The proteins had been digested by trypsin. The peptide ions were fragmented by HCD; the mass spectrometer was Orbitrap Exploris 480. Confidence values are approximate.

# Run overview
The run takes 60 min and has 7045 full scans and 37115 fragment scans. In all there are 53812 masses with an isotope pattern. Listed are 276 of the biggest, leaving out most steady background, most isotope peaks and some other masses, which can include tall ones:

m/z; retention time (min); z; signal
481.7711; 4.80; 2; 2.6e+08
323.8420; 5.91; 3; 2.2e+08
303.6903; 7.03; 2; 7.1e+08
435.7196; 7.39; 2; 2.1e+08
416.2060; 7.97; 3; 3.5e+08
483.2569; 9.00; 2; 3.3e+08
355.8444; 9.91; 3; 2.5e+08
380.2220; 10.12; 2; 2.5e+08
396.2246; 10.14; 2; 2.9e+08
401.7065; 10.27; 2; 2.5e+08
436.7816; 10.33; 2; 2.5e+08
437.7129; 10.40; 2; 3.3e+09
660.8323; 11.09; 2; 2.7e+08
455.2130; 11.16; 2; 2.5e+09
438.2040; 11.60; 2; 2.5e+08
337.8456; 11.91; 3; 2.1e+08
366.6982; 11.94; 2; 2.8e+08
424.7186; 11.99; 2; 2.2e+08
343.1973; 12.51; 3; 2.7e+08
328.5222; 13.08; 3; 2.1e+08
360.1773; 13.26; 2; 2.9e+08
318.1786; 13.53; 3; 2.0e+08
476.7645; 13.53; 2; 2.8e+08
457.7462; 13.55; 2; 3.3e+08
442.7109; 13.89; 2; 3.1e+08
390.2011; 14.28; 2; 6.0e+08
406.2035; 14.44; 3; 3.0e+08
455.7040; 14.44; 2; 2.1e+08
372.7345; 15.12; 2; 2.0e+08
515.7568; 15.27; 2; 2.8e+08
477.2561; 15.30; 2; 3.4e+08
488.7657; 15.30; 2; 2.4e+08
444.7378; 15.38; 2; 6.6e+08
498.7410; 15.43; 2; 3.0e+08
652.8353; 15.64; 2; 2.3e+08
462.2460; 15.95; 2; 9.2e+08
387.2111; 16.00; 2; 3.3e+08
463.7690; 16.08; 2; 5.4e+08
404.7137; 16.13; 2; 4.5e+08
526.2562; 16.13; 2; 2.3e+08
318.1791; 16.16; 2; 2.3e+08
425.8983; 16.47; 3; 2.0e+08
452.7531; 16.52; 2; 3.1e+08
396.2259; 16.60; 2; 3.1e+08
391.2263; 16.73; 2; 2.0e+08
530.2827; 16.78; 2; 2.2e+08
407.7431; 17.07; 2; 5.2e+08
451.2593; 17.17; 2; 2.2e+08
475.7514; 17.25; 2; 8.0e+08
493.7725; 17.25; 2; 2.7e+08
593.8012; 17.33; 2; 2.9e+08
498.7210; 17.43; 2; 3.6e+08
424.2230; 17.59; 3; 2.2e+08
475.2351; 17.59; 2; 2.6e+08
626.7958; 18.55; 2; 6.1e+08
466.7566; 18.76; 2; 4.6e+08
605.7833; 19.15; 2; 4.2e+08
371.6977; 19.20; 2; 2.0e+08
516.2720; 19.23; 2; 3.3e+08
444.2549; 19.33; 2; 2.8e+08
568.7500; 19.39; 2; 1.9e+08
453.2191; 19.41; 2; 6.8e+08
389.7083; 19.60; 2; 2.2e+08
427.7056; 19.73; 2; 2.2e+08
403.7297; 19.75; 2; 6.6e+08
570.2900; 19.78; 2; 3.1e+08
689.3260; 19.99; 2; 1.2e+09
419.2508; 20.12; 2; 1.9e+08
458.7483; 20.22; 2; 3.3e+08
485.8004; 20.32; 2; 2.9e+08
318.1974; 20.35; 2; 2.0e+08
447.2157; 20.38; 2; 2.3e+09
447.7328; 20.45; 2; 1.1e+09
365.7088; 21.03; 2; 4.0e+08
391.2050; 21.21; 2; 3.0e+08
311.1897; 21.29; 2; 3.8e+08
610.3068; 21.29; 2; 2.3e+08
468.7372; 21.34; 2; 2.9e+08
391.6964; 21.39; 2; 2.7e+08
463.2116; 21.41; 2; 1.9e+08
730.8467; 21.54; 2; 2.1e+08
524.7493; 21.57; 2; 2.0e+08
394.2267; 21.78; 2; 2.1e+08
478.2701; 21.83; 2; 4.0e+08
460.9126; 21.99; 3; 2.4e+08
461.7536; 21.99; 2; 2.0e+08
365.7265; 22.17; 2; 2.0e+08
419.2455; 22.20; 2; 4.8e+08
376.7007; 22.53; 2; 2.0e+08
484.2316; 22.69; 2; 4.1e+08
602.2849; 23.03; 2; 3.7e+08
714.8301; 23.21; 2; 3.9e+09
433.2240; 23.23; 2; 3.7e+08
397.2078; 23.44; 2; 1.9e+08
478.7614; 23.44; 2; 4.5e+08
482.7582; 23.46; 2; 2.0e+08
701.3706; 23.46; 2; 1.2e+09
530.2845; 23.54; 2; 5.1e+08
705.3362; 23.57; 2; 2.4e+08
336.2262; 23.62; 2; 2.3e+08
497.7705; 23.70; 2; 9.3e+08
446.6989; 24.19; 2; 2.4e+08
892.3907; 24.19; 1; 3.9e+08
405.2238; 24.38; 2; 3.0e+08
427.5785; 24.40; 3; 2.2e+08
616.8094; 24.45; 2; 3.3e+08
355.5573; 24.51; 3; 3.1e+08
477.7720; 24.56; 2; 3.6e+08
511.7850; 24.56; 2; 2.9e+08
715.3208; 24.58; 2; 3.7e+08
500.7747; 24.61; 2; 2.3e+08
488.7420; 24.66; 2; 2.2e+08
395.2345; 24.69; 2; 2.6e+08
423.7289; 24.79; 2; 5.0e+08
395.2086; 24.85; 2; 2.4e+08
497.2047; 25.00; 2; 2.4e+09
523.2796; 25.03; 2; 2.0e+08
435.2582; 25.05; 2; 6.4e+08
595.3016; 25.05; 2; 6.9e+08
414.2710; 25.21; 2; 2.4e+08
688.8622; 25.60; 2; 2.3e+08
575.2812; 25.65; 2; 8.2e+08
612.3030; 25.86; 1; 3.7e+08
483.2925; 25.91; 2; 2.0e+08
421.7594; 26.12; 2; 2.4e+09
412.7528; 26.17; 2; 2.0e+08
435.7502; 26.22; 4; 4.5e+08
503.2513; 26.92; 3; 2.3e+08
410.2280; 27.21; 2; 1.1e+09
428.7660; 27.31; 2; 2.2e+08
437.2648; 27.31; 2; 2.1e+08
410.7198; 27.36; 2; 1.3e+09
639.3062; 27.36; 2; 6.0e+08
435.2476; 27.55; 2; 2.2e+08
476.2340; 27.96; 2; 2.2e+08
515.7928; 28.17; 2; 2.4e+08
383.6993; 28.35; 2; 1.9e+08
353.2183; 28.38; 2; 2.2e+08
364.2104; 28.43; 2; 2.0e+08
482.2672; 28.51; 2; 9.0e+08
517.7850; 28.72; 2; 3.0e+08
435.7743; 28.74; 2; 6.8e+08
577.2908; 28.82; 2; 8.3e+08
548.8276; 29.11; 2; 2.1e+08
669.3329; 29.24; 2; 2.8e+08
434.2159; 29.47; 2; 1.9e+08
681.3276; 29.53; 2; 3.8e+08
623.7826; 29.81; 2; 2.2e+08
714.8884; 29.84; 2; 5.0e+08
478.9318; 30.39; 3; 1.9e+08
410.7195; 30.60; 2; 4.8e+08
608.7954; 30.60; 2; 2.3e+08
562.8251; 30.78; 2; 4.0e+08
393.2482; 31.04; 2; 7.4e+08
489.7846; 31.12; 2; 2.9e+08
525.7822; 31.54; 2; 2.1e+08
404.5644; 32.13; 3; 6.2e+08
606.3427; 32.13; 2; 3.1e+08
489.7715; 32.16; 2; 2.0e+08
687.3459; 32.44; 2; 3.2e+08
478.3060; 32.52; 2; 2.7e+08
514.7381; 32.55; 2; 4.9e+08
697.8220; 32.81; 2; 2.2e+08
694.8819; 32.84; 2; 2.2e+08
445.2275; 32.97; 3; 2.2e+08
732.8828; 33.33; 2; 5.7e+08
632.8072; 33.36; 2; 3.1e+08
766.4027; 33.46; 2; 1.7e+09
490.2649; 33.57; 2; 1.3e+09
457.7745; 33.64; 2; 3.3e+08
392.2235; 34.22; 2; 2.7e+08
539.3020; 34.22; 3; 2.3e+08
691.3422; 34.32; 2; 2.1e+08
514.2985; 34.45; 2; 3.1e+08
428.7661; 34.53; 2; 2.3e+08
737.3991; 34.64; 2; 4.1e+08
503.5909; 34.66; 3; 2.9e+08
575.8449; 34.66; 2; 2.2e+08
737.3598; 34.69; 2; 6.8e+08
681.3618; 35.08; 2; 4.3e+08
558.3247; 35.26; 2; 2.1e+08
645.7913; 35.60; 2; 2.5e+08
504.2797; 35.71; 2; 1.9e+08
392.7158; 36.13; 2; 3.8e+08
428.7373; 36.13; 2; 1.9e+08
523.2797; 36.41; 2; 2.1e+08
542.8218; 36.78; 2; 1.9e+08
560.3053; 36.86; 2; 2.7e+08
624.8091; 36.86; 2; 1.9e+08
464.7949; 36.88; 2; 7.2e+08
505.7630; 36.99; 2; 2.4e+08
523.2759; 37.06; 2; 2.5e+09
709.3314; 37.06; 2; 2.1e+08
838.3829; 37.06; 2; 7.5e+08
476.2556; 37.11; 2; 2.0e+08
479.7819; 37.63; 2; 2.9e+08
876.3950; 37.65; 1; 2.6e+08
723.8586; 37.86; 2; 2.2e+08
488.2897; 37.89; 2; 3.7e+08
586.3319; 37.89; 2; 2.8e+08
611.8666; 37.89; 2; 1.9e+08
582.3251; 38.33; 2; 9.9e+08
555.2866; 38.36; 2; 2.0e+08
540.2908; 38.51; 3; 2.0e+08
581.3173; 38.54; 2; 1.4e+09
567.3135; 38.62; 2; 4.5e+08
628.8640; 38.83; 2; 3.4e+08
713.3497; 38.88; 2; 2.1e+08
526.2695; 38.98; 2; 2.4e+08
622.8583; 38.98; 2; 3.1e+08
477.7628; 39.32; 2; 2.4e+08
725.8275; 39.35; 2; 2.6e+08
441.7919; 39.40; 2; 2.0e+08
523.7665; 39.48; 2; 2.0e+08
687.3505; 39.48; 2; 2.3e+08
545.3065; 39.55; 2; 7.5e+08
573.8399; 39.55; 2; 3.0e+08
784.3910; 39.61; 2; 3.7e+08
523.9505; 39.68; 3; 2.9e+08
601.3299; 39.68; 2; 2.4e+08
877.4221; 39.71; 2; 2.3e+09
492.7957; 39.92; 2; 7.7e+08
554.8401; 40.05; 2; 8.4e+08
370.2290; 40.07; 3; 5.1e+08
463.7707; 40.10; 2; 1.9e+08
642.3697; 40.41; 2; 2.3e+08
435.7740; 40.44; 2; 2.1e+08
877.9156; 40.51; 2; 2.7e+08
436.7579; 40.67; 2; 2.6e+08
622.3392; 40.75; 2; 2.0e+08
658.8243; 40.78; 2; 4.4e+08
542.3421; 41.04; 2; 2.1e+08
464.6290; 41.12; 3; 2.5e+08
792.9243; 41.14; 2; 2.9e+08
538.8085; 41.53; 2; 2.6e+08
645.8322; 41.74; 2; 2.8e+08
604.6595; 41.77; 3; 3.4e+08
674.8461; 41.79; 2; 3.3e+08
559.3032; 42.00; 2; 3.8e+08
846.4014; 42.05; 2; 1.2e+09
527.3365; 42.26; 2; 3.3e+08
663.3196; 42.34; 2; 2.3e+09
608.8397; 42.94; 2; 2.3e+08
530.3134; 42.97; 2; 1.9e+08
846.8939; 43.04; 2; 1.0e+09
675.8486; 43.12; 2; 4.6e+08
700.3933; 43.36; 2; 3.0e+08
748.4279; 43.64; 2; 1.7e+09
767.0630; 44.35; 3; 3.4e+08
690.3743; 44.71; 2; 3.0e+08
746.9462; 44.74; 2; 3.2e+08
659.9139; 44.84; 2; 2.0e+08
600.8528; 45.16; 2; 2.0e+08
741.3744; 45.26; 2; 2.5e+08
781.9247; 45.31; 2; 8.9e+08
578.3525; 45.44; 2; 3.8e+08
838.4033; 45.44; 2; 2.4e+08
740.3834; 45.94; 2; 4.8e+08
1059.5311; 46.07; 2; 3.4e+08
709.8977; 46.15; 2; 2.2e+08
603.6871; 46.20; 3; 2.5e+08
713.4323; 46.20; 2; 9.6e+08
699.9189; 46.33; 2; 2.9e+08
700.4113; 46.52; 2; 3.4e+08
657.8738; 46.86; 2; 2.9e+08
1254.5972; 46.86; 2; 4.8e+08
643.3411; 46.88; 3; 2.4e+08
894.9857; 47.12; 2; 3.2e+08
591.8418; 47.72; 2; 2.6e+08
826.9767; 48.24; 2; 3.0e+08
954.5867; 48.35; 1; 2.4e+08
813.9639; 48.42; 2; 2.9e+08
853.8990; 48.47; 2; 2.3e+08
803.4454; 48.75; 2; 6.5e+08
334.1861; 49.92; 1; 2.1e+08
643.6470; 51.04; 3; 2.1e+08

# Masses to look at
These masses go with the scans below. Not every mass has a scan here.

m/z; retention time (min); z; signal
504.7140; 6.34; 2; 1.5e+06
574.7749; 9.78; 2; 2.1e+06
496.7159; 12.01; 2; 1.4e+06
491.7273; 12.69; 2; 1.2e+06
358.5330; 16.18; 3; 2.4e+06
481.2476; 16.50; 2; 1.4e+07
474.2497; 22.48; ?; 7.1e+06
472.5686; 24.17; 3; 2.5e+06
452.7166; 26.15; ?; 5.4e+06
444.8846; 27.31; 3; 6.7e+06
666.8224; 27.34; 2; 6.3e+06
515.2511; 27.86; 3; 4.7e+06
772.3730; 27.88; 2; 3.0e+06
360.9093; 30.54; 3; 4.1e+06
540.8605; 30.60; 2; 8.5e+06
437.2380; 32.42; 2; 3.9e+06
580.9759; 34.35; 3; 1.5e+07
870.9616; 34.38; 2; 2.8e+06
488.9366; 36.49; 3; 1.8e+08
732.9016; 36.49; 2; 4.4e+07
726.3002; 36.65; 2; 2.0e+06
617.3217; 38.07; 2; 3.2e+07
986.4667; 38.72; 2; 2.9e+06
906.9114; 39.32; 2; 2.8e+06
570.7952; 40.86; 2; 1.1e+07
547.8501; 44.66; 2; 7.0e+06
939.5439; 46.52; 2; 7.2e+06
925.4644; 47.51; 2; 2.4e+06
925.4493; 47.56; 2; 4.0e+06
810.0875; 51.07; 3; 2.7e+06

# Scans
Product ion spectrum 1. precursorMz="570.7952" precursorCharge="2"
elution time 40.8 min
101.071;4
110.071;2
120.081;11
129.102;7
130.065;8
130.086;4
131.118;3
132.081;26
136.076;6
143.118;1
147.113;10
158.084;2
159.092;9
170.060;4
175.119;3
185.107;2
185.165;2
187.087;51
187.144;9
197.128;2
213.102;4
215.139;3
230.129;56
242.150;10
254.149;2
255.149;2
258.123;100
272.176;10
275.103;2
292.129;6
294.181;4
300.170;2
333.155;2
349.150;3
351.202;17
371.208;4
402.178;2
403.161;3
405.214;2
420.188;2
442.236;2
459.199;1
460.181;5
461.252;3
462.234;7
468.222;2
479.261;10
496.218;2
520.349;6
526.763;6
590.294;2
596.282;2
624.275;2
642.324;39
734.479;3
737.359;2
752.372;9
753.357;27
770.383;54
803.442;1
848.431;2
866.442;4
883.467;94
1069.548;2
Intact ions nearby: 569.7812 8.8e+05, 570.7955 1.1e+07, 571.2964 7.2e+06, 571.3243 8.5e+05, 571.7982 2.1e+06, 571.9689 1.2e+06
Fragment assignments: 147.11 is y1, 294.18 is y2, 351.20 is y3, 479.26 is y4, 642.32 is y5, 770.38 is y6, 883.47 is y7, 442.24 is y7++, 1069.55 is y8, 258.12 is b2, 371.21 is b3, 129.10 is y1-H2O, 130.09 is y1-NH3, 461.25 is y4-H2O, 462.23 is y4-NH3, 753.36 is y6-NH3, 866.44 is y7-NH3, 526.76 is y8-NH3++, 230.13 is a2, 242.15 is IQ internal, 272.18 is WI-CO internal, 292.13 is QY internal, 300.17 is WI internal, 333.16 is QGF internal, 349.15 is YQG internal, 405.21 is IQY internal, 420.19 is QYQ internal, 496.22 is YQGF internal, 101.07 is imm Q, 120.08 is imm F, 136.08 is imm Y, 159.09 is imm W
Peptide call: AWIQYQGFK
Assignment confidence: confident

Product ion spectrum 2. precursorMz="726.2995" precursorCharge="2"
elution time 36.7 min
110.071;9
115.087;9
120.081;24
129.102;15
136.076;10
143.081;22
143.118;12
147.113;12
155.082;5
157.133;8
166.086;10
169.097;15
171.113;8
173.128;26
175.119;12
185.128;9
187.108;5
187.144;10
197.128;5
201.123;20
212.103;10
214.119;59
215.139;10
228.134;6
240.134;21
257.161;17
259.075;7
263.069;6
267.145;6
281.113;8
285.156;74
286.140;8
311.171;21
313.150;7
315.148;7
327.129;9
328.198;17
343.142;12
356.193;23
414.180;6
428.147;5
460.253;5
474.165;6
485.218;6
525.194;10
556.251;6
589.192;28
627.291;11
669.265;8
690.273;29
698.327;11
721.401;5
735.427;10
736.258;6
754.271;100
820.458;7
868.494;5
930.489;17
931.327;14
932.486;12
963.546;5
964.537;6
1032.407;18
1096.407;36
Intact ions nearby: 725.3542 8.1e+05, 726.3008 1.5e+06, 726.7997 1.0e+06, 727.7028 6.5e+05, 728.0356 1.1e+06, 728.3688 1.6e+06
Fragment assignments: 166.09 is y1, 281.11 is y2, 428.15 is y3, 754.27 is y7, 1096.41 is y11, 143.08 is b2, 214.12 is b3, 285.16 is b4, 356.19 is b5, 698.33 is b9, 690.27 is y7-CH4SO, 736.26 is y7-H2O, 1032.41 is y11-CH4SO, 267.15 is b4-H2O, 115.09 is a2, 257.16 is a4, 328.20 is a5, 155.08 is PG internal, 169.10 is AP internal, 212.10 is PGG internal, 240.13 is AAP internal, 263.07 is DM(+15.99) internal, 311.17 is AAAP internal, 327.13 is PGGD internal, 343.14 is PGGM internal, 474.17 is PGGDM(+15.99) internal, 589.19 is PGGDM(+15.99)D internal, 120.08 is imm F
Peptide call: AAAAAPGGMPGGDM(+15.99)DF
Assignment confidence: confident

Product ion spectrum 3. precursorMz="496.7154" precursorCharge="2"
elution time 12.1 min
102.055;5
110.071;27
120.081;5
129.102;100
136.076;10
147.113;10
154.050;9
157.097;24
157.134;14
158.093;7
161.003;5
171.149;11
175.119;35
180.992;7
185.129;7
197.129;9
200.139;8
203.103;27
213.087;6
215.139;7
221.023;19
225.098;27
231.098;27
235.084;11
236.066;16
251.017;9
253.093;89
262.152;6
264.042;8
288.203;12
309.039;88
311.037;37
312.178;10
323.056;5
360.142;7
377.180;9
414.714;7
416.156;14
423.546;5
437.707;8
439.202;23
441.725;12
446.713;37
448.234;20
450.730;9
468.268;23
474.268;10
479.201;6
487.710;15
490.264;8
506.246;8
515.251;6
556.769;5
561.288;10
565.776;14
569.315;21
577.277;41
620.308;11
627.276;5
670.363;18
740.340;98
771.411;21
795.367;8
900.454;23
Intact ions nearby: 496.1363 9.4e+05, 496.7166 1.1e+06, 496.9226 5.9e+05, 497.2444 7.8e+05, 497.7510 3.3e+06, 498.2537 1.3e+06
Fragment assignments: 175.12 is y1, 448.23 is y4, 577.28 is y5, 740.34 is y6, 439.20 is y7++, 253.09 is b2, 416.16 is b3, 158.09 is y1-NH3, 235.08 is b2-H2O, 225.10 is a2, 487.71 is prec-H2O++, 102.06 is imm E, 110.07 is imm H, 136.08 is imm Y
Peptide call: DHYEAAMR
Assignment confidence: confident

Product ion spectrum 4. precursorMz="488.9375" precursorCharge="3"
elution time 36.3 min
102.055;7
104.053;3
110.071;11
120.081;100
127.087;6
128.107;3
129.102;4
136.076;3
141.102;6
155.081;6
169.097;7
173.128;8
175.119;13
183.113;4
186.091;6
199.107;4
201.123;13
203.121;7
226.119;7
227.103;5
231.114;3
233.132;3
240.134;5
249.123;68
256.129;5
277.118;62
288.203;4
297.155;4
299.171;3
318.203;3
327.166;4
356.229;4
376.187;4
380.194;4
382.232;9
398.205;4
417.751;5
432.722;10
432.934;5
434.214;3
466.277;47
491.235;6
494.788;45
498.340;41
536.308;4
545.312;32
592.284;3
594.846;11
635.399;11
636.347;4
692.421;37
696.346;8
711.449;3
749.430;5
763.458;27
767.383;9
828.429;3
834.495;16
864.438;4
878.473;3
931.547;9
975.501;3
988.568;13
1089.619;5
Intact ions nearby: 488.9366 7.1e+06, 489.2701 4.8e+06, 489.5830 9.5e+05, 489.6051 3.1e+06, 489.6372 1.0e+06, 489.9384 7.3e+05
Fragment assignments: 175.12 is y1, 288.20 is y2, 498.34 is y4, 635.40 is y5, 318.20 is y5++, 692.42 is y6, 763.46 is y7, 382.23 is y7++, 834.50 is y8, 417.75 is y8++, 931.55 is y9, 466.28 is y9++, 988.57 is y10, 494.79 is y10++, 1089.62 is y11, 545.31 is y11++, 594.85 is y12++, 277.12 is b2, 376.19 is b3, 536.31 is y11-H2O++, 249.12 is a2, 127.09 is GP-CO internal, 141.10 is PA-CO internal, 155.08 is GP internal, 169.10 is PA internal, 173.13 is VT-CO internal, 183.11 is VT-H2O internal, 201.12 is VT internal, 226.12 is GPA internal, 240.13 is PAA internal, 256.13 is TGP internal, 297.16 is GPAA internal, 327.17 is TGPA internal, 434.21 is PAAGH internal, 102.06 is imm E, 110.07 is imm H, 120.08 is imm F
Peptide call: FEVTGPAAGHPLLR
Assignment confidence: confident

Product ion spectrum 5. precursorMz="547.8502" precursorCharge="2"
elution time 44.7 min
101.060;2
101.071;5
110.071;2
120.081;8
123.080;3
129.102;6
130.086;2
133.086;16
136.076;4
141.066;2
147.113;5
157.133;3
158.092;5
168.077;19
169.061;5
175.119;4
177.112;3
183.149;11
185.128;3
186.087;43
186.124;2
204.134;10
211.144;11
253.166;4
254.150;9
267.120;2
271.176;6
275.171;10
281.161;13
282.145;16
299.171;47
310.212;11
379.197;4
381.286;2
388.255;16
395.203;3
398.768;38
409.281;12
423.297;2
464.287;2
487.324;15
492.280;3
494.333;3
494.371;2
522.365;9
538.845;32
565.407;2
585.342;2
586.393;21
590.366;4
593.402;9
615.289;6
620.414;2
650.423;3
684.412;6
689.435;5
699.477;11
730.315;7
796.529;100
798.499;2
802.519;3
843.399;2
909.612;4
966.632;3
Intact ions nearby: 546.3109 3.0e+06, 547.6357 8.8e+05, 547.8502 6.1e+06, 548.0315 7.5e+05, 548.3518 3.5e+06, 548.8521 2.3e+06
Fragment assignments: 147.11 is y1, 204.13 is y2, 275.17 is y3, 388.26 is y4, 487.32 is y5, 586.39 is y6, 699.48 is y7, 796.53 is y8, 398.77 is y8++, 909.61 is y9, 966.63 is y10, 186.09 is b2, 299.17 is b3, 129.10 is y1-H2O, 130.09 is y1-NH3, 186.12 is y2-H2O, 168.08 is b2-H2O, 169.06 is b2-NH3, 281.16 is b3-H2O, 282.15 is b3-NH3, 379.20 is b4-NH3, 492.28 is b5-NH3, 590.37 is b6-H2O, 689.44 is b7-H2O, 802.52 is b8-H2O, 101.07 is a1, 158.09 is a2, 271.18 is a3, 538.85 is prec-H2O++, 157.13 is LA-CO internal, 183.15 is IP-CO internal, 185.13 is LA internal, 211.14 is IP internal, 310.21 is PLV internal, 409.28 is PLVV internal, 423.30 is IPLV internal, 522.37 is PLVVL internal, 593.40 is PLVVLA internal
Peptide call: QGIPLVVLAGK
Assignment confidence: confident

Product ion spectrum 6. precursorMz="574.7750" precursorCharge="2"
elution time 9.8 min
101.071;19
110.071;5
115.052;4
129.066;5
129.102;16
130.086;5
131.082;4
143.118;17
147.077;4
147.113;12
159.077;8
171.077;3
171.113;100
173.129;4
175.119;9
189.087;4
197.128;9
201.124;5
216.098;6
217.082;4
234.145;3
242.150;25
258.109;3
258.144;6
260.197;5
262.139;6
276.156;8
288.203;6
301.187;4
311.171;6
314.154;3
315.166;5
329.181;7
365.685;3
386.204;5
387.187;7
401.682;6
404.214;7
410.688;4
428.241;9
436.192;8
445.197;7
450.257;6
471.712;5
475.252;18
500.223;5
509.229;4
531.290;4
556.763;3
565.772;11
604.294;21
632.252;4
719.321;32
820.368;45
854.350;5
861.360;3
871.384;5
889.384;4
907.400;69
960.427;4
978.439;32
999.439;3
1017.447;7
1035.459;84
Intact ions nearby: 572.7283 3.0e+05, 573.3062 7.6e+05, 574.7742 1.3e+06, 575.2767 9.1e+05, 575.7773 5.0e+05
Fragment assignments: 147.11 is y1, 276.16 is y2, 404.21 is y3, 475.25 is y4, 604.29 is y5, 719.32 is y6, 820.37 is y7, 410.69 is y7++, 907.40 is y8, 978.44 is y9, 1035.46 is y10, 171.11 is b2, 242.15 is b3, 329.18 is b4, 129.10 is y1-H2O, 130.09 is y1-NH3, 258.14 is y2-H2O, 386.20 is y3-H2O, 387.19 is y3-NH3, 401.68 is y7-H2O++, 889.38 is y8-H2O, 445.20 is y8-H2O++, 960.43 is y9-H2O, 1017.45 is y10-H2O, 509.23 is y10-H2O++, 311.17 is b4-H2O, 143.12 is a2, 301.19 is a4, 565.77 is prec-H2O++, 129.07 is GA internal, 131.08 is AS-CO internal, 159.08 is AS internal, 171.08 is ST-H2O internal, 189.09 is ST internal, 216.10 is GAS internal, 217.08 is TD internal, 258.11 is QE internal, 101.07 is imm Q
Peptide call: LGASTDEAQEK
Assignment confidence: confident

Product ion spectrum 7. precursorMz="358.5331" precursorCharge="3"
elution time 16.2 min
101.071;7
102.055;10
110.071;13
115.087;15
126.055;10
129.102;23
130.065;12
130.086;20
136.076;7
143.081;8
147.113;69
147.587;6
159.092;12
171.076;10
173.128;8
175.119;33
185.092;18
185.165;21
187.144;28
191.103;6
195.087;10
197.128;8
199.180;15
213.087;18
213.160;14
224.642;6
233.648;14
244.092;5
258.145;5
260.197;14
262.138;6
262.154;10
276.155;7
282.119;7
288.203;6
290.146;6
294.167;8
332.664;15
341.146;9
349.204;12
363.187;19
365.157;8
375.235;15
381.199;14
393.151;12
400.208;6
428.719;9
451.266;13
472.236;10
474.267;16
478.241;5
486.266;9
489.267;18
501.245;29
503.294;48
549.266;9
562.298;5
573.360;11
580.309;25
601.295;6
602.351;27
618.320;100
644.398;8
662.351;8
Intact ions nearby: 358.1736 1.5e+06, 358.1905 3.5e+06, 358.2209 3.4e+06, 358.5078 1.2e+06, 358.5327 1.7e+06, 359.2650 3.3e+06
Fragment assignments: 175.12 is y1, 288.20 is y2, 451.27 is y3, 580.31 is y4, 294.17 is b2, 147.59 is b2++, 381.20 is b3, 191.10 is b3++, 562.30 is y4-H2O, 276.16 is b2-H2O, 363.19 is b3-H2O, 102.06 is imm E, 110.07 is imm H, 136.08 is imm Y
Peptide call: RHSIEYLR
Assignment confidence: confident

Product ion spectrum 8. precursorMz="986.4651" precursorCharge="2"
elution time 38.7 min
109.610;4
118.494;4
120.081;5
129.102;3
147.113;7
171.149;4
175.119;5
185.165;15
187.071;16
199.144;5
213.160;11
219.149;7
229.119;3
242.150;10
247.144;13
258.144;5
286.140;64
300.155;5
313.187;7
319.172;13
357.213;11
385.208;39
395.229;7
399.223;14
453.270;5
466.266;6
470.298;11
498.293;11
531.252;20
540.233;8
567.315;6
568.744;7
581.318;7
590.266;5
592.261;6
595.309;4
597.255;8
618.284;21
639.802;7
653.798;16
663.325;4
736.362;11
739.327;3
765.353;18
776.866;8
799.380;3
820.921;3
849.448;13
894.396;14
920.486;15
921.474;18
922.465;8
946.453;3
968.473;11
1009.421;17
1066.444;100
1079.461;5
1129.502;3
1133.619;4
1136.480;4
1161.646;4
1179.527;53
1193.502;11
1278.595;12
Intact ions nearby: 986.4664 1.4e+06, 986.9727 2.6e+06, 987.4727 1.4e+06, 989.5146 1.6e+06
Fragment assignments: -
Peptide call: unidentified

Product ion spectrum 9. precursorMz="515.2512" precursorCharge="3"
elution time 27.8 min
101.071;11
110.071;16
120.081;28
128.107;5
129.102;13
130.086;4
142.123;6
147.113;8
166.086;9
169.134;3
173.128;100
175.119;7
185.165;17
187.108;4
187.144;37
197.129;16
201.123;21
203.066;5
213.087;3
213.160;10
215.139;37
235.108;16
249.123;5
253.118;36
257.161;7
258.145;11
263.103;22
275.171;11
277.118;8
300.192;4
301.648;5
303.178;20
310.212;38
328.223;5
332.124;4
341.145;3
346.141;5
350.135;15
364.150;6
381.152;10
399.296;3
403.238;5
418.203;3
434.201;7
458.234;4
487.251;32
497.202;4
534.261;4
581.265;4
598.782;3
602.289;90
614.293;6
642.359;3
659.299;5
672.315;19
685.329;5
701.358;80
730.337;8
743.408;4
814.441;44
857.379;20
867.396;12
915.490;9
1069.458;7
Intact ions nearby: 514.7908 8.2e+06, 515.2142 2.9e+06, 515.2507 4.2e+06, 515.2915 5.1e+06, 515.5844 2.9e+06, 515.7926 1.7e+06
Fragment assignments: 147.11 is y1, 275.17 is y2, 487.25 is y4, 659.30 is y6, 730.34 is y7, 867.40 is y8, 434.20 is y8++, 534.26 is y10++, 598.78 is y11++, 672.32 is y12++, 201.12 is b2, 129.10 is y1-H2O, 130.09 is y1-NH3, 257.16 is y2-H2O, 258.15 is y2-NH3, 173.13 is a2, 341.15 is PDQ internal, 346.14 is FES-H2O internal, 364.15 is FES internal, 381.15 is HAGD internal, 101.07 is imm Q, 110.07 is imm H, 120.08 is imm F
Peptide call: TVFESIHAGDPDQK
Assignment confidence: confident

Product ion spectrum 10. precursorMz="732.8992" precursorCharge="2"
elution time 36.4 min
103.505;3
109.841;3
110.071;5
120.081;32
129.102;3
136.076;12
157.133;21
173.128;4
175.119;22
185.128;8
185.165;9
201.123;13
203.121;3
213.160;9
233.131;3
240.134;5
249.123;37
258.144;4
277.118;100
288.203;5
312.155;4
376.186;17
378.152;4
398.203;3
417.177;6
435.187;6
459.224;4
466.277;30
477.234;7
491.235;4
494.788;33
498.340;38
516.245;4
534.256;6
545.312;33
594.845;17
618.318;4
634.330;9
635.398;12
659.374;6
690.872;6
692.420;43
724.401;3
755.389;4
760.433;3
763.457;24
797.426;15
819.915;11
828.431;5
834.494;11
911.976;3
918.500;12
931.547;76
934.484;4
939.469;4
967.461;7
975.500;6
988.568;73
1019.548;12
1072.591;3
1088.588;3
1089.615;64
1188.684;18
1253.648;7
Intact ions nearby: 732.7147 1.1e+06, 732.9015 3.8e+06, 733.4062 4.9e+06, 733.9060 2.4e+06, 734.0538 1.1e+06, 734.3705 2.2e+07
Same neutral mass as scan 4, at another charge and at about the same time. Shared peaks include scan 4's y8, y9, y9++, y10, y10++, y11, y11++ and y12++.
Fragment assignments: 175.12 is y1, 288.20 is y2, 498.34 is y4, 635.40 is y5, 692.42 is y6, 763.46 is y7, 834.49 is y8, 931.55 is y9, 466.28 is y9++, 988.57 is y10, 494.79 is y10++, 1089.62 is y11, 545.31 is y11++, 1188.68 is y12, 594.85 is y12++, 277.12 is b2, 376.19 is b3, 477.23 is b4, 534.26 is b5, 967.46 is b10, 1072.59 is y11-NH3, 459.22 is b4-H2O, 516.25 is b5-H2O, 249.12 is a2, 939.47 is a10, 173.13 is VT-CO internal, 201.12 is VT internal, 240.13 is PAA internal, 258.14 is VTG internal, 110.07 is imm H, 120.08 is imm F
Peptide call: FEVTGPAAGHPLLR
Assignment confidence: confident

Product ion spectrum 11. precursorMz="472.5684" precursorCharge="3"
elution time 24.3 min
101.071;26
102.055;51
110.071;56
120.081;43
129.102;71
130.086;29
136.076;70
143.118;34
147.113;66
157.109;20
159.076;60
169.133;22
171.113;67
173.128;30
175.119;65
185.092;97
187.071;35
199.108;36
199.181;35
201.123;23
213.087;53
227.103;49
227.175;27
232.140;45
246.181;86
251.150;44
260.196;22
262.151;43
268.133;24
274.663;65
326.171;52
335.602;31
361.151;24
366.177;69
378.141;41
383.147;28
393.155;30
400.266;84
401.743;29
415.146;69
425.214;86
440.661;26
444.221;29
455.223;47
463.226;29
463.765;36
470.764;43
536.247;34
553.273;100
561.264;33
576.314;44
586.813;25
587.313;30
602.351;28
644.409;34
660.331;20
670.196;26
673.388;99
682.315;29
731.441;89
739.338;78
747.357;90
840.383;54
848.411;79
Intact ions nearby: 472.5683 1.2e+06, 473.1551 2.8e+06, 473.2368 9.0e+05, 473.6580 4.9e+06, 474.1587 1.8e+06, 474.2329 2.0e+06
Fragment assignments: 175.12 is y1, 262.15 is y2, 425.21 is y3, 553.27 is y4, 682.32 is y5, 739.34 is y6, 840.38 is y7, 251.15 is b2, 366.18 is b3, 463.23 is b4, 576.31 is b5, 157.11 is y1-H2O, 536.25 is y4-NH3, 268.13 is y4-H2O++, 326.17 is DPI internal, 101.07 is imm Q, 102.06 is imm E, 110.07 is imm H, 136.08 is imm Y
Peptide call: IHDPITGEQYSR
Assignment confidence: confident

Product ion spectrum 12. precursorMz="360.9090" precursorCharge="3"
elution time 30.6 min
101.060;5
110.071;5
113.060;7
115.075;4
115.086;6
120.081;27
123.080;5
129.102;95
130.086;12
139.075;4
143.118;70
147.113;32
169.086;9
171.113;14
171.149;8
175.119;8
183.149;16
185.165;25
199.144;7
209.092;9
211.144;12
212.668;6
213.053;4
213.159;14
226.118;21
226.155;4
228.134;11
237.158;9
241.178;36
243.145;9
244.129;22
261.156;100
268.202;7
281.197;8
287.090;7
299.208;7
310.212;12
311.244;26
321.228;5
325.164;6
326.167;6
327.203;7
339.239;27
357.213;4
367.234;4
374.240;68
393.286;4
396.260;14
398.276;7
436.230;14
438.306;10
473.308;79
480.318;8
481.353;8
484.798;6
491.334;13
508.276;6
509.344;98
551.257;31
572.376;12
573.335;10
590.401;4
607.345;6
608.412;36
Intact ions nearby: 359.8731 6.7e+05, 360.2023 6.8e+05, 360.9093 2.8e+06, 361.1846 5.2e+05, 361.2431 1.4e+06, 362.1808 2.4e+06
Fragment assignments: 147.11 is y1, 261.16 is y2, 374.24 is y3, 473.31 is y4, 237.16 is y4++, 572.38 is y5, 171.11 is b2, 299.21 is b3, 396.26 is b4, 509.34 is b5, 608.41 is b6, 129.10 is y1-H2O, 130.09 is y1-NH3, 243.15 is y2-H2O, 244.13 is y2-NH3, 357.21 is y3-NH3, 281.20 is b3-H2O, 491.33 is b5-H2O, 590.40 is b6-H2O, 143.12 is a2, 481.35 is a5, 171.15 is VV-CO internal, 183.15 is PI-CO internal, 185.17 is IV-CO internal, 199.14 is VV internal, 211.14 is PI internal, 213.16 is IV internal, 226.16 is KP internal, 228.13 is IN internal, 310.21 is PIV internal, 327.20 is VIN internal, 339.24 is LKP internal, 438.31 is KPIV internal
Peptide call: GLKPIVVINK
Assignment confidence: confident

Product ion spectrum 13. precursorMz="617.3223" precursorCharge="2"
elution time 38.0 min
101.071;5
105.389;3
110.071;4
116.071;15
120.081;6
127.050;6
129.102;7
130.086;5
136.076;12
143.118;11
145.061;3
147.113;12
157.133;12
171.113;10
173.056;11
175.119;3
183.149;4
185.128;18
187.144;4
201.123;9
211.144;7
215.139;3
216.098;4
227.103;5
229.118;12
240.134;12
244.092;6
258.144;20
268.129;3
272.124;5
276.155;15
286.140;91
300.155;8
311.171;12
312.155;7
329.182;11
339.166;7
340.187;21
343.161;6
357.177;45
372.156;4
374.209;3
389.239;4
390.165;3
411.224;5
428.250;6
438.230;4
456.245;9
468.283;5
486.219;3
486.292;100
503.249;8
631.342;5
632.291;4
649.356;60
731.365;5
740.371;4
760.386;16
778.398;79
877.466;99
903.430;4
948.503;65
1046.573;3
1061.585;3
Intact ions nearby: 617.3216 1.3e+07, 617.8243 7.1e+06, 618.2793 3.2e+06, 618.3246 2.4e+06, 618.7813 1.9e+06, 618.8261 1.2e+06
Fragment assignments: 147.11 is y1, 276.16 is y2, 389.24 is y3, 486.29 is y4, 649.36 is y5, 778.40 is y6, 877.47 is y7, 948.50 is y8, 1061.59 is y9, 173.06 is b2, 286.14 is b3, 357.18 is b4, 456.25 is b5, 129.10 is y1-H2O, 130.09 is y1-NH3, 468.28 is y4-H2O, 631.34 is y5-H2O, 760.39 is y6-H2O, 268.13 is b3-H2O, 339.17 is b4-H2O, 438.23 is b5-H2O, 145.06 is a2, 258.14 is a3, 329.18 is a4, 428.25 is a5, 143.12 is AV-CO internal, 157.13 is LA-CO internal, 171.11 is AV internal, 183.15 is PL-CO internal, 185.13 is LA internal, 201.12 is DL-CO internal, 211.14 is PL internal, 229.12 is DL internal, 300.16 is DLA internal, 340.19 is PLE internal, 372.16 is EYP-H2O internal, 374.21 is YPL internal, 390.17 is EYP internal, 503.25 is EYPL internal, 136.08 is imm Y
Peptide call: GDLAVEYPLEK
Assignment confidence: confident

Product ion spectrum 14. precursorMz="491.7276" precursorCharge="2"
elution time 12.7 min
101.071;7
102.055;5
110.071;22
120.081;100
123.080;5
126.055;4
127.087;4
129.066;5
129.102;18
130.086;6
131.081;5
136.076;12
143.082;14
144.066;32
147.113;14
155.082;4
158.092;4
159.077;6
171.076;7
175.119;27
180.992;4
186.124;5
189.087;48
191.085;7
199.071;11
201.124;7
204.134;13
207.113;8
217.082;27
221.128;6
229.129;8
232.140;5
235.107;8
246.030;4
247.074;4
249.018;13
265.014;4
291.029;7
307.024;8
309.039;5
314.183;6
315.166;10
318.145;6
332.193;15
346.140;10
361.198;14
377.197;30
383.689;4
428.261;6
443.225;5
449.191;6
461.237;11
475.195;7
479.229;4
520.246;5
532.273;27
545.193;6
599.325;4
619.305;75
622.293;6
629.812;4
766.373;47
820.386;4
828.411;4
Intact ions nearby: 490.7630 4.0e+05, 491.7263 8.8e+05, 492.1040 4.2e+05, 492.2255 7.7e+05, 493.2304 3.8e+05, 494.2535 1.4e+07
Fragment assignments: 147.11 is y1, 204.13 is y2, 332.19 is y3, 461.24 is y4, 532.27 is y5, 619.31 is y6, 766.37 is y7, 383.69 is y7++, 217.08 is b2, 129.10 is y1-H2O, 130.09 is y1-NH3, 186.12 is y2-H2O, 314.18 is y3-H2O, 315.17 is y3-NH3, 443.23 is y4-H2O, 199.07 is b2-H2O, 346.14 is b3-H2O, 189.09 is a2, 131.08 is SA-CO internal, 159.08 is SA internal, 207.11 is FS-CO internal, 235.11 is FS internal, 101.07 is imm Q, 102.06 is imm E, 120.08 is imm F
Peptide call: DTFSAEQGK
Assignment confidence: confident

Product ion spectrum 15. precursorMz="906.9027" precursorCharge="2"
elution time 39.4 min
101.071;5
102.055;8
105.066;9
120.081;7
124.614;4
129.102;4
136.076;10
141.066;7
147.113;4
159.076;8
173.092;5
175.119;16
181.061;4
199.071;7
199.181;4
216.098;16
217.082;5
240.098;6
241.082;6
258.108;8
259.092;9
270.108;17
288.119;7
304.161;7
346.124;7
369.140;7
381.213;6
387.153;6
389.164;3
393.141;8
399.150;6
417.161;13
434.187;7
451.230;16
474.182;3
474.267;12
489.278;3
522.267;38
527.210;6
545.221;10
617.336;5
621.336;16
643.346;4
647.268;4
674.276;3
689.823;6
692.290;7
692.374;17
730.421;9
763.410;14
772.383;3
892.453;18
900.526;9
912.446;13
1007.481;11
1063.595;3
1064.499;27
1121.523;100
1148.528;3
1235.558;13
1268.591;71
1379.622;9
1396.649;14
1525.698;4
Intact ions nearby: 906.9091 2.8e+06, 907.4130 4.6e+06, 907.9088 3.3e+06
Fragment assignments: 175.12 is y1, 304.16 is y2, 451.23 is y3, 522.27 is y4, 621.34 is y5, 692.37 is y6, 763.41 is y7, 892.45 is y8, 1007.48 is y9, 1064.50 is y10, 1121.52 is y11, 1268.59 is y12, 1396.65 is y13, 1525.70 is y14, 159.08 is b2, 288.12 is b3, 417.16 is b4, 545.22 is b5, 692.29 is b6, 1379.62 is y13-NH3, 689.82 is y13-H2O++, 141.07 is b2-H2O, 270.11 is b3-H2O, 399.15 is b4-H2O, 527.21 is b5-H2O, 674.28 is b6-H2O, 389.16 is a4, 199.07 is SE-H2O internal, 217.08 is SE internal, 240.10 is EQ-H2O internal, 241.08 is EE-H2O internal, 258.11 is EQ internal, 259.09 is EE internal, 346.12 is SEE internal, 369.14 is EEQ-H2O internal, 387.15 is EEQ internal, 474.18 is SEEQ internal, 101.07 is imm Q, 102.06 is imm E, 120.08 is imm F
Peptide call: ASEEQFGGDEAAVAFER
Assignment confidence: confident

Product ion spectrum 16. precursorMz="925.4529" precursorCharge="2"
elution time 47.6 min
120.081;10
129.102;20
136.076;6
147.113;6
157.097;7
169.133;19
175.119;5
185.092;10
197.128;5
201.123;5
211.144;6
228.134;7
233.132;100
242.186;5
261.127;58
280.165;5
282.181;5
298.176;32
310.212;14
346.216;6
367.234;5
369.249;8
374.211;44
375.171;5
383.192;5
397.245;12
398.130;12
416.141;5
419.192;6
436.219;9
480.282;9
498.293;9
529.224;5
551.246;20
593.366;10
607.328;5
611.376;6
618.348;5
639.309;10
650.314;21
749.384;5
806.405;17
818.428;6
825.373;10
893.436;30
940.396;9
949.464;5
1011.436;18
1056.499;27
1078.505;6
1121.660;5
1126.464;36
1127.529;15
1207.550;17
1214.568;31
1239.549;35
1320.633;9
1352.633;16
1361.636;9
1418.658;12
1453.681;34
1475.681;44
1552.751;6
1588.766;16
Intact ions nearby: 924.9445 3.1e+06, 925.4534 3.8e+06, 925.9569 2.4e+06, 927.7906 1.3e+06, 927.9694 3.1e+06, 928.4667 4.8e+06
Fragment assignments: 175.12 is y1, 639.31 is y5, 825.37 is y7, 940.40 is y8, 1011.44 is y9, 1126.46 is y10, 1239.55 is y11, 1352.63 is y12, 1453.68 is y13, 1552.75 is y14, 185.09 is b2, 298.18 is b3, 397.25 is b4, 498.29 is b5, 611.38 is b6, 551.25 is y4-NH3, 280.17 is b3-H2O, 480.28 is b5-H2O, 593.37 is b6-H2O, 157.10 is a2, 369.25 is a4, 310.21 is PLV internal, 136.08 is imm Y
Peptide call: SPLVTLLDADADAETYR
Assignment confidence: probable

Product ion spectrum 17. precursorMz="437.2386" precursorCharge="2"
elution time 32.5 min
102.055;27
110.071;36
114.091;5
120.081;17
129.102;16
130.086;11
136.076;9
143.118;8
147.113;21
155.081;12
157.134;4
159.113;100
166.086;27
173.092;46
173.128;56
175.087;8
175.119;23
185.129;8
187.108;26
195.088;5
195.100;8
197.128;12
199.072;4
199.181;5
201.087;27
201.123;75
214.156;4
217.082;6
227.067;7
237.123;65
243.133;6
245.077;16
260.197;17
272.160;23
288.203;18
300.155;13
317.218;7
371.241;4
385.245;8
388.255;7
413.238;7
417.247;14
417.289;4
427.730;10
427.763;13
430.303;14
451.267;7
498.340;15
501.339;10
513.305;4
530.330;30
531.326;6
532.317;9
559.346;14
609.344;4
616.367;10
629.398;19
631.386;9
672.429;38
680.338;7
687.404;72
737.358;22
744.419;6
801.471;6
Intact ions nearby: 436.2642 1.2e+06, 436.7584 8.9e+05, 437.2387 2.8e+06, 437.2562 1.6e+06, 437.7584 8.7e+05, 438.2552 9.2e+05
Fragment assignments: 175.12 is y1, 288.20 is y2, 530.33 is y4, 629.40 is y5, 744.42 is y6, 245.08 is b2, 513.31 is y4-NH3, 227.07 is b2-H2O, 102.06 is a1, 217.08 is a2
Peptide call: EDVELLR
Assignment confidence: probable

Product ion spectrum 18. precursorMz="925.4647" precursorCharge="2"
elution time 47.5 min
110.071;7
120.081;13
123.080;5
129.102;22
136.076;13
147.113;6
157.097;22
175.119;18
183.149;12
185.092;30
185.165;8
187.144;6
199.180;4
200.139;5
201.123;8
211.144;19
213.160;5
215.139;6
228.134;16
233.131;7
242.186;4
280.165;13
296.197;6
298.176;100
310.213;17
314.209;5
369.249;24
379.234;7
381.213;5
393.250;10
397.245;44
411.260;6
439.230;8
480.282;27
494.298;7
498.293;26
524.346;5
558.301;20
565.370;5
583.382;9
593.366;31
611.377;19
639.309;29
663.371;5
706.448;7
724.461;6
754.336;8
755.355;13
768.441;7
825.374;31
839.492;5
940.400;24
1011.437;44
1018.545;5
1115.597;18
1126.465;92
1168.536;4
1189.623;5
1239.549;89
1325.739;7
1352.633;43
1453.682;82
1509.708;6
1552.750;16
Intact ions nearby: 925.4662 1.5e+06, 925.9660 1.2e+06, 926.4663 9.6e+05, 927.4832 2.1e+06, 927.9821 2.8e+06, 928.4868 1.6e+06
Same precursor as scan 16 and at about the same time. Recurring here: scan 16's y7, y8, y9, y10, y11, y12, y13 and y14.
Fragment assignments: 175.12 is y1, 439.23 is y3, 639.31 is y5, 754.34 is y6, 825.37 is y7, 940.40 is y8, 1011.44 is y9, 1126.47 is y10, 1239.55 is y11, 1352.63 is y12, 1453.68 is y13, 1552.75 is y14, 185.09 is b2, 298.18 is b3, 397.25 is b4, 498.29 is b5, 611.38 is b6, 724.46 is b7, 839.49 is b8, 280.17 is b3-H2O, 379.23 is b4-H2O, 480.28 is b5-H2O, 593.37 is b6-H2O, 706.45 is b7-H2O, 157.10 is a2, 369.25 is a4, 583.38 is a6, 183.15 is PL-CO internal, 185.17 is LV-CO internal, 187.14 is TL-CO internal, 201.12 is VT internal, 211.14 is PL internal, 213.16 is LV internal, 215.14 is TL internal, 296.20 is LVT-H2O internal, 310.21 is PLV internal, 314.21 is LVT internal, 411.26 is PLVT internal, 524.35 is PLVTL internal, 136.08 is imm Y
Peptide call: SPLVTLLDADADAETYR
Assignment confidence: confident

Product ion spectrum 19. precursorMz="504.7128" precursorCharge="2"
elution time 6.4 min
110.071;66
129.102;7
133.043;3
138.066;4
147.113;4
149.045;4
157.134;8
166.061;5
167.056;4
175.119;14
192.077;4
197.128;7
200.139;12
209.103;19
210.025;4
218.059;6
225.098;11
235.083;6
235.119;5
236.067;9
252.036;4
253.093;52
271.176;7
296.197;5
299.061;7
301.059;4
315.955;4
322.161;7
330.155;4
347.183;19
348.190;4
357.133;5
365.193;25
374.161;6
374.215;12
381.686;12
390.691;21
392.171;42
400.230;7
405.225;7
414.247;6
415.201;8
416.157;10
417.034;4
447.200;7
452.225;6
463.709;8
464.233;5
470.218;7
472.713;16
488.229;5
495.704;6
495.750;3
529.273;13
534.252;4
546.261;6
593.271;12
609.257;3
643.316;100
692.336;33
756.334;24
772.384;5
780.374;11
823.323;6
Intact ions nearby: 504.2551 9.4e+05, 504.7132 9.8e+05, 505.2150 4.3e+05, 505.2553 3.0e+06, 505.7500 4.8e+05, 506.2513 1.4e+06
Compared with scan 3, this peptide measures about 15.99 Da heavier. Recurring here: that scan's b2, b3 and y1. Shifted by that mass, divided by the ion's charge: scan 3's y4 to 464.23, y5 to 593.27, y6 to 756.33, y7++ to 447.20.
Fragment assignments: 175.12 is y1, 464.23 is y4, 593.27 is y5, 756.33 is y6, 447.20 is y7++, 253.09 is b2, 416.16 is b3, 400.23 is y4-CH4SO, 529.27 is y5-CH4SO, 692.34 is y6-CH4SO, 415.20 is y7-CH4SO++, 235.08 is b2-H2O, 225.10 is a2, 472.71 is prec-CH4SO++, 495.70 is prec-H2O++, 110.07 is imm H
Peptide call: DHYEAAM(+15.99)R
Assignment confidence: confident

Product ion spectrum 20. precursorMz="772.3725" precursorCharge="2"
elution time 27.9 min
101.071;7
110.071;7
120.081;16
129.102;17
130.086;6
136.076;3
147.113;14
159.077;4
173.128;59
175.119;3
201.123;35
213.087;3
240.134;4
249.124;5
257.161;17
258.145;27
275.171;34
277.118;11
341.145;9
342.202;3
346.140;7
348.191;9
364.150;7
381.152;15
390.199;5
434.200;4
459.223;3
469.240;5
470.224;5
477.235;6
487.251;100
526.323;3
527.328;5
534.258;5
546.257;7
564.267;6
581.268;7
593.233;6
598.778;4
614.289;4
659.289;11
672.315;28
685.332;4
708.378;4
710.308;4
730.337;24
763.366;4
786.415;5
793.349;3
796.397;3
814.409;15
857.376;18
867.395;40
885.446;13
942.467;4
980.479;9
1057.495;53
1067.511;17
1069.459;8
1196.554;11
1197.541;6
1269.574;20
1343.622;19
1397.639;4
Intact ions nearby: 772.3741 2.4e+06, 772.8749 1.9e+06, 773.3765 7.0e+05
Same neutral mass as scan 9, in a different charge state and at about the same time. Recurring here: that scan's y2, y4, y7, y8, y8++, y10++, y11++ and y12++.
Fragment assignments: 147.11 is y1, 275.17 is y2, 390.20 is y3, 487.25 is y4, 730.34 is y7, 867.40 is y8, 434.20 is y8++, 980.48 is y9, 1067.51 is y10, 534.26 is y10++, 1196.55 is y11, 598.78 is y11++, 1343.62 is y12, 672.32 is y12++, 201.12 is b2, 348.19 is b3, 477.24 is b4, 564.27 is b5, 814.41 is b7, 885.45 is b8, 942.47 is b9, 1057.50 is b10, 1269.57 is b12, 1397.64 is b13, 129.10 is y1-H2O, 130.09 is y1-NH3, 257.16 is y2-H2O, 258.15 is y2-NH3, 469.24 is y4-H2O, 470.22 is y4-NH3, 459.22 is b4-H2O, 546.26 is b5-H2O, 796.40 is b7-H2O, 173.13 is a2, 786.42 is a7, 763.37 is prec-H2O++, 213.09 is DP internal, 249.12 is FE-CO internal, 277.12 is FE internal, 341.15 is PDQ internal, 346.14 is FES-H2O internal, 364.15 is FES internal, 381.15 is HAGD internal, 101.07 is imm Q, 110.07 is imm H, 120.08 is imm F
Peptide call: TVFESIHAGDPDQK
Assignment confidence: confident

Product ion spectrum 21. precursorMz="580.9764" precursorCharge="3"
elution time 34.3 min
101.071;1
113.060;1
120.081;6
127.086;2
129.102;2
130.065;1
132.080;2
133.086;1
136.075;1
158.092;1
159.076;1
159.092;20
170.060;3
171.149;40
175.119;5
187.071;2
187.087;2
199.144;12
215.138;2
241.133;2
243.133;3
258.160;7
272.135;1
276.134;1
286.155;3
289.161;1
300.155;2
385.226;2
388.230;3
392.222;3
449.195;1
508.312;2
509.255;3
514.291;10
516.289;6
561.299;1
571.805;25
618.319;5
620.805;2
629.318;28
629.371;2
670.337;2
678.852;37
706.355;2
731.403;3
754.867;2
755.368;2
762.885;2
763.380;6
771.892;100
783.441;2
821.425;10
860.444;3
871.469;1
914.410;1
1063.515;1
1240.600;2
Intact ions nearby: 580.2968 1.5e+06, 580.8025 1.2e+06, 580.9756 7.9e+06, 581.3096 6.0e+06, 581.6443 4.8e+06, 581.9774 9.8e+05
Fragment assignments: 175.12 is y1, 289.16 is y2, 388.23 is y3, 516.29 is y4, 629.37 is y5, 871.47 is y7, 514.29 is y8++, 571.81 is y9++, 629.32 is y10++, 678.85 is y11++, 771.89 is y12++, 821.43 is y13++, 199.14 is b2, 385.23 is b3, 158.09 is y1-NH3, 272.14 is y2-NH3, 1240.60 is y10-NH3, 620.81 is y10-NH3++, 670.34 is y11-NH3++, 762.89 is y12-H2O++, 763.38 is y12-NH3++, 171.15 is a2, 258.16 is VW-CO internal, 286.16 is VW internal, 101.07 is imm Q, 159.09 is imm W
Peptide call: VVWVDDRNQIQVNR
Assignment confidence: confident

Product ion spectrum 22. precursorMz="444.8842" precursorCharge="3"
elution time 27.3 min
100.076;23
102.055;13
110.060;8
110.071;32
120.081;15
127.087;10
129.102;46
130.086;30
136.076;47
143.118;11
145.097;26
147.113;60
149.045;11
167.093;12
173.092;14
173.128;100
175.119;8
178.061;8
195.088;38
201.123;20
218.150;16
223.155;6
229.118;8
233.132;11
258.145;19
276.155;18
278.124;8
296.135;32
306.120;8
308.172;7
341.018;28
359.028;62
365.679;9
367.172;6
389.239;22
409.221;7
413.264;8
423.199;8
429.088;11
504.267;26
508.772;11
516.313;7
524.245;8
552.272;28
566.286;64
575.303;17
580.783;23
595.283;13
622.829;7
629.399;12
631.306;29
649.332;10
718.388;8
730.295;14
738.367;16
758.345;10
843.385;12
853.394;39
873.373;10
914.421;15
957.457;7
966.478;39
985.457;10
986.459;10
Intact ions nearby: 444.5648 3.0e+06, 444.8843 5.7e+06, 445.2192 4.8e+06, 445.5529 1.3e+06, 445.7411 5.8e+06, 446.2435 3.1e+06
Fragment assignments: 147.11 is y1, 276.16 is y2, 389.24 is y3, 504.27 is y4, 575.30 is y5, 738.37 is y6, 853.39 is y7, 966.48 is y8, 552.27 is y9++, 580.78 is y10++, 631.31 is y11++, 173.09 is b2, 367.17 is b4, 595.28 is b6, 758.35 is b7, 129.10 is y1-H2O, 130.09 is y1-NH3, 258.15 is y2-H2O, 145.10 is a2, 167.09 is GH-CO internal, 195.09 is GH internal, 201.12 is ID-CO internal, 229.12 is ID internal, 278.12 is TGH-H2O internal, 296.14 is TGH internal, 308.17 is GHI internal, 409.22 is TGHI internal, 423.20 is GHID internal, 102.06 is imm E, 110.07 is imm H, 136.08 is imm Y
Peptide call: ATGHIDYADLEK
Assignment confidence: confident

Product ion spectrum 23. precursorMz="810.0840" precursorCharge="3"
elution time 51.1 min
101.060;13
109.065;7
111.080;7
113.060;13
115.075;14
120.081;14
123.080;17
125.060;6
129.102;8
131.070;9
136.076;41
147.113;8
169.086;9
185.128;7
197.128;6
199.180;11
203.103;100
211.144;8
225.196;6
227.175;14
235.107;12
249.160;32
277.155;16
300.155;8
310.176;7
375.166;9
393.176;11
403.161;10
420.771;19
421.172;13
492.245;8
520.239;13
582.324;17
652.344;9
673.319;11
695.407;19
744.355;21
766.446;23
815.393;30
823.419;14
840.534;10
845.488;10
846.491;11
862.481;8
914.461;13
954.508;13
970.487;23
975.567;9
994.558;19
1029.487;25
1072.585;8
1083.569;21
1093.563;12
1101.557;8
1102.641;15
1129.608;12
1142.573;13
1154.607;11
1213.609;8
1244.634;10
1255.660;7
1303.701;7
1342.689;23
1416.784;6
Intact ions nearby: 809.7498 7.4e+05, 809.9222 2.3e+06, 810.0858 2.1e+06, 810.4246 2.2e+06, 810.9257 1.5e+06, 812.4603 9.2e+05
Fragment assignments: 147.11 is y1, 310.18 is y2, 673.32 is y5, 744.36 is y6, 815.39 is y7, 914.46 is y8, 1029.49 is y9, 1142.57 is y10, 1213.61 is y11, 954.51 is y18++, 421.17 is b4, 520.24 is b5, 1101.56 is b11, 129.10 is y1-H2O, 403.16 is b4-H2O, 393.18 is a4, 492.25 is a5, 300.16 is DIA internal, 582.32 is PGKDIA internal, 120.08 is imm F, 136.08 is imm Y
Peptide call: EAGYVPGKDIALALDVAASEFYK as its M+1 isotope
Assignment confidence: confident

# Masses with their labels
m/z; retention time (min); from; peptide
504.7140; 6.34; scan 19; DHYEAAM(+15.99)R
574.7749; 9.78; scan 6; LGASTDEAQEK
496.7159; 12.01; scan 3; DHYEAAMR
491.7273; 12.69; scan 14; DTFSAEQGK
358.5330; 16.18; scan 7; RHSIEYLR
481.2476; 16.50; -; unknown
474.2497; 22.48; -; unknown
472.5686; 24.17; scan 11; IHDPITGEQYSR
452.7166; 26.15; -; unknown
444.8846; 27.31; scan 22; ATGHIDYADLEK
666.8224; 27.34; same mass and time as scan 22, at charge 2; ATGHIDYADLEK
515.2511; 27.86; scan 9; TVFESIHAGDPDQK
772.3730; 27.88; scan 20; TVFESIHAGDPDQK
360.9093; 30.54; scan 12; GLKPIVVINK
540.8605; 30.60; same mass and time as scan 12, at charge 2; GLKPIVVINK
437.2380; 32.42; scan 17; EDVELLR
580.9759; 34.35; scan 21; VVWVDDRNQIQVNR
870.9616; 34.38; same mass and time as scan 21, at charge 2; VVWVDDRNQIQVNR
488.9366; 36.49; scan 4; FEVTGPAAGHPLLR
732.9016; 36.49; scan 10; FEVTGPAAGHPLLR
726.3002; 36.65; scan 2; AAAAAPGGMPGGDM(+15.99)DF
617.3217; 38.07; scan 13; GDLAVEYPLEK
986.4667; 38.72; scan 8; unknown
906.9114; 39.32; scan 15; ASEEQFGGDEAAVAFER
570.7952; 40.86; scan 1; AWIQYQGFK
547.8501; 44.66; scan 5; QGIPLVVLAGK
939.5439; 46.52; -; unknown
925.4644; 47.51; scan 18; SPLVTLLDADADAETYR
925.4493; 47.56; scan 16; SPLVTLLDADADAETYR
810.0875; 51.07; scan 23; EAGYVPGKDIALALDVAASEFYK as its M+1 isotope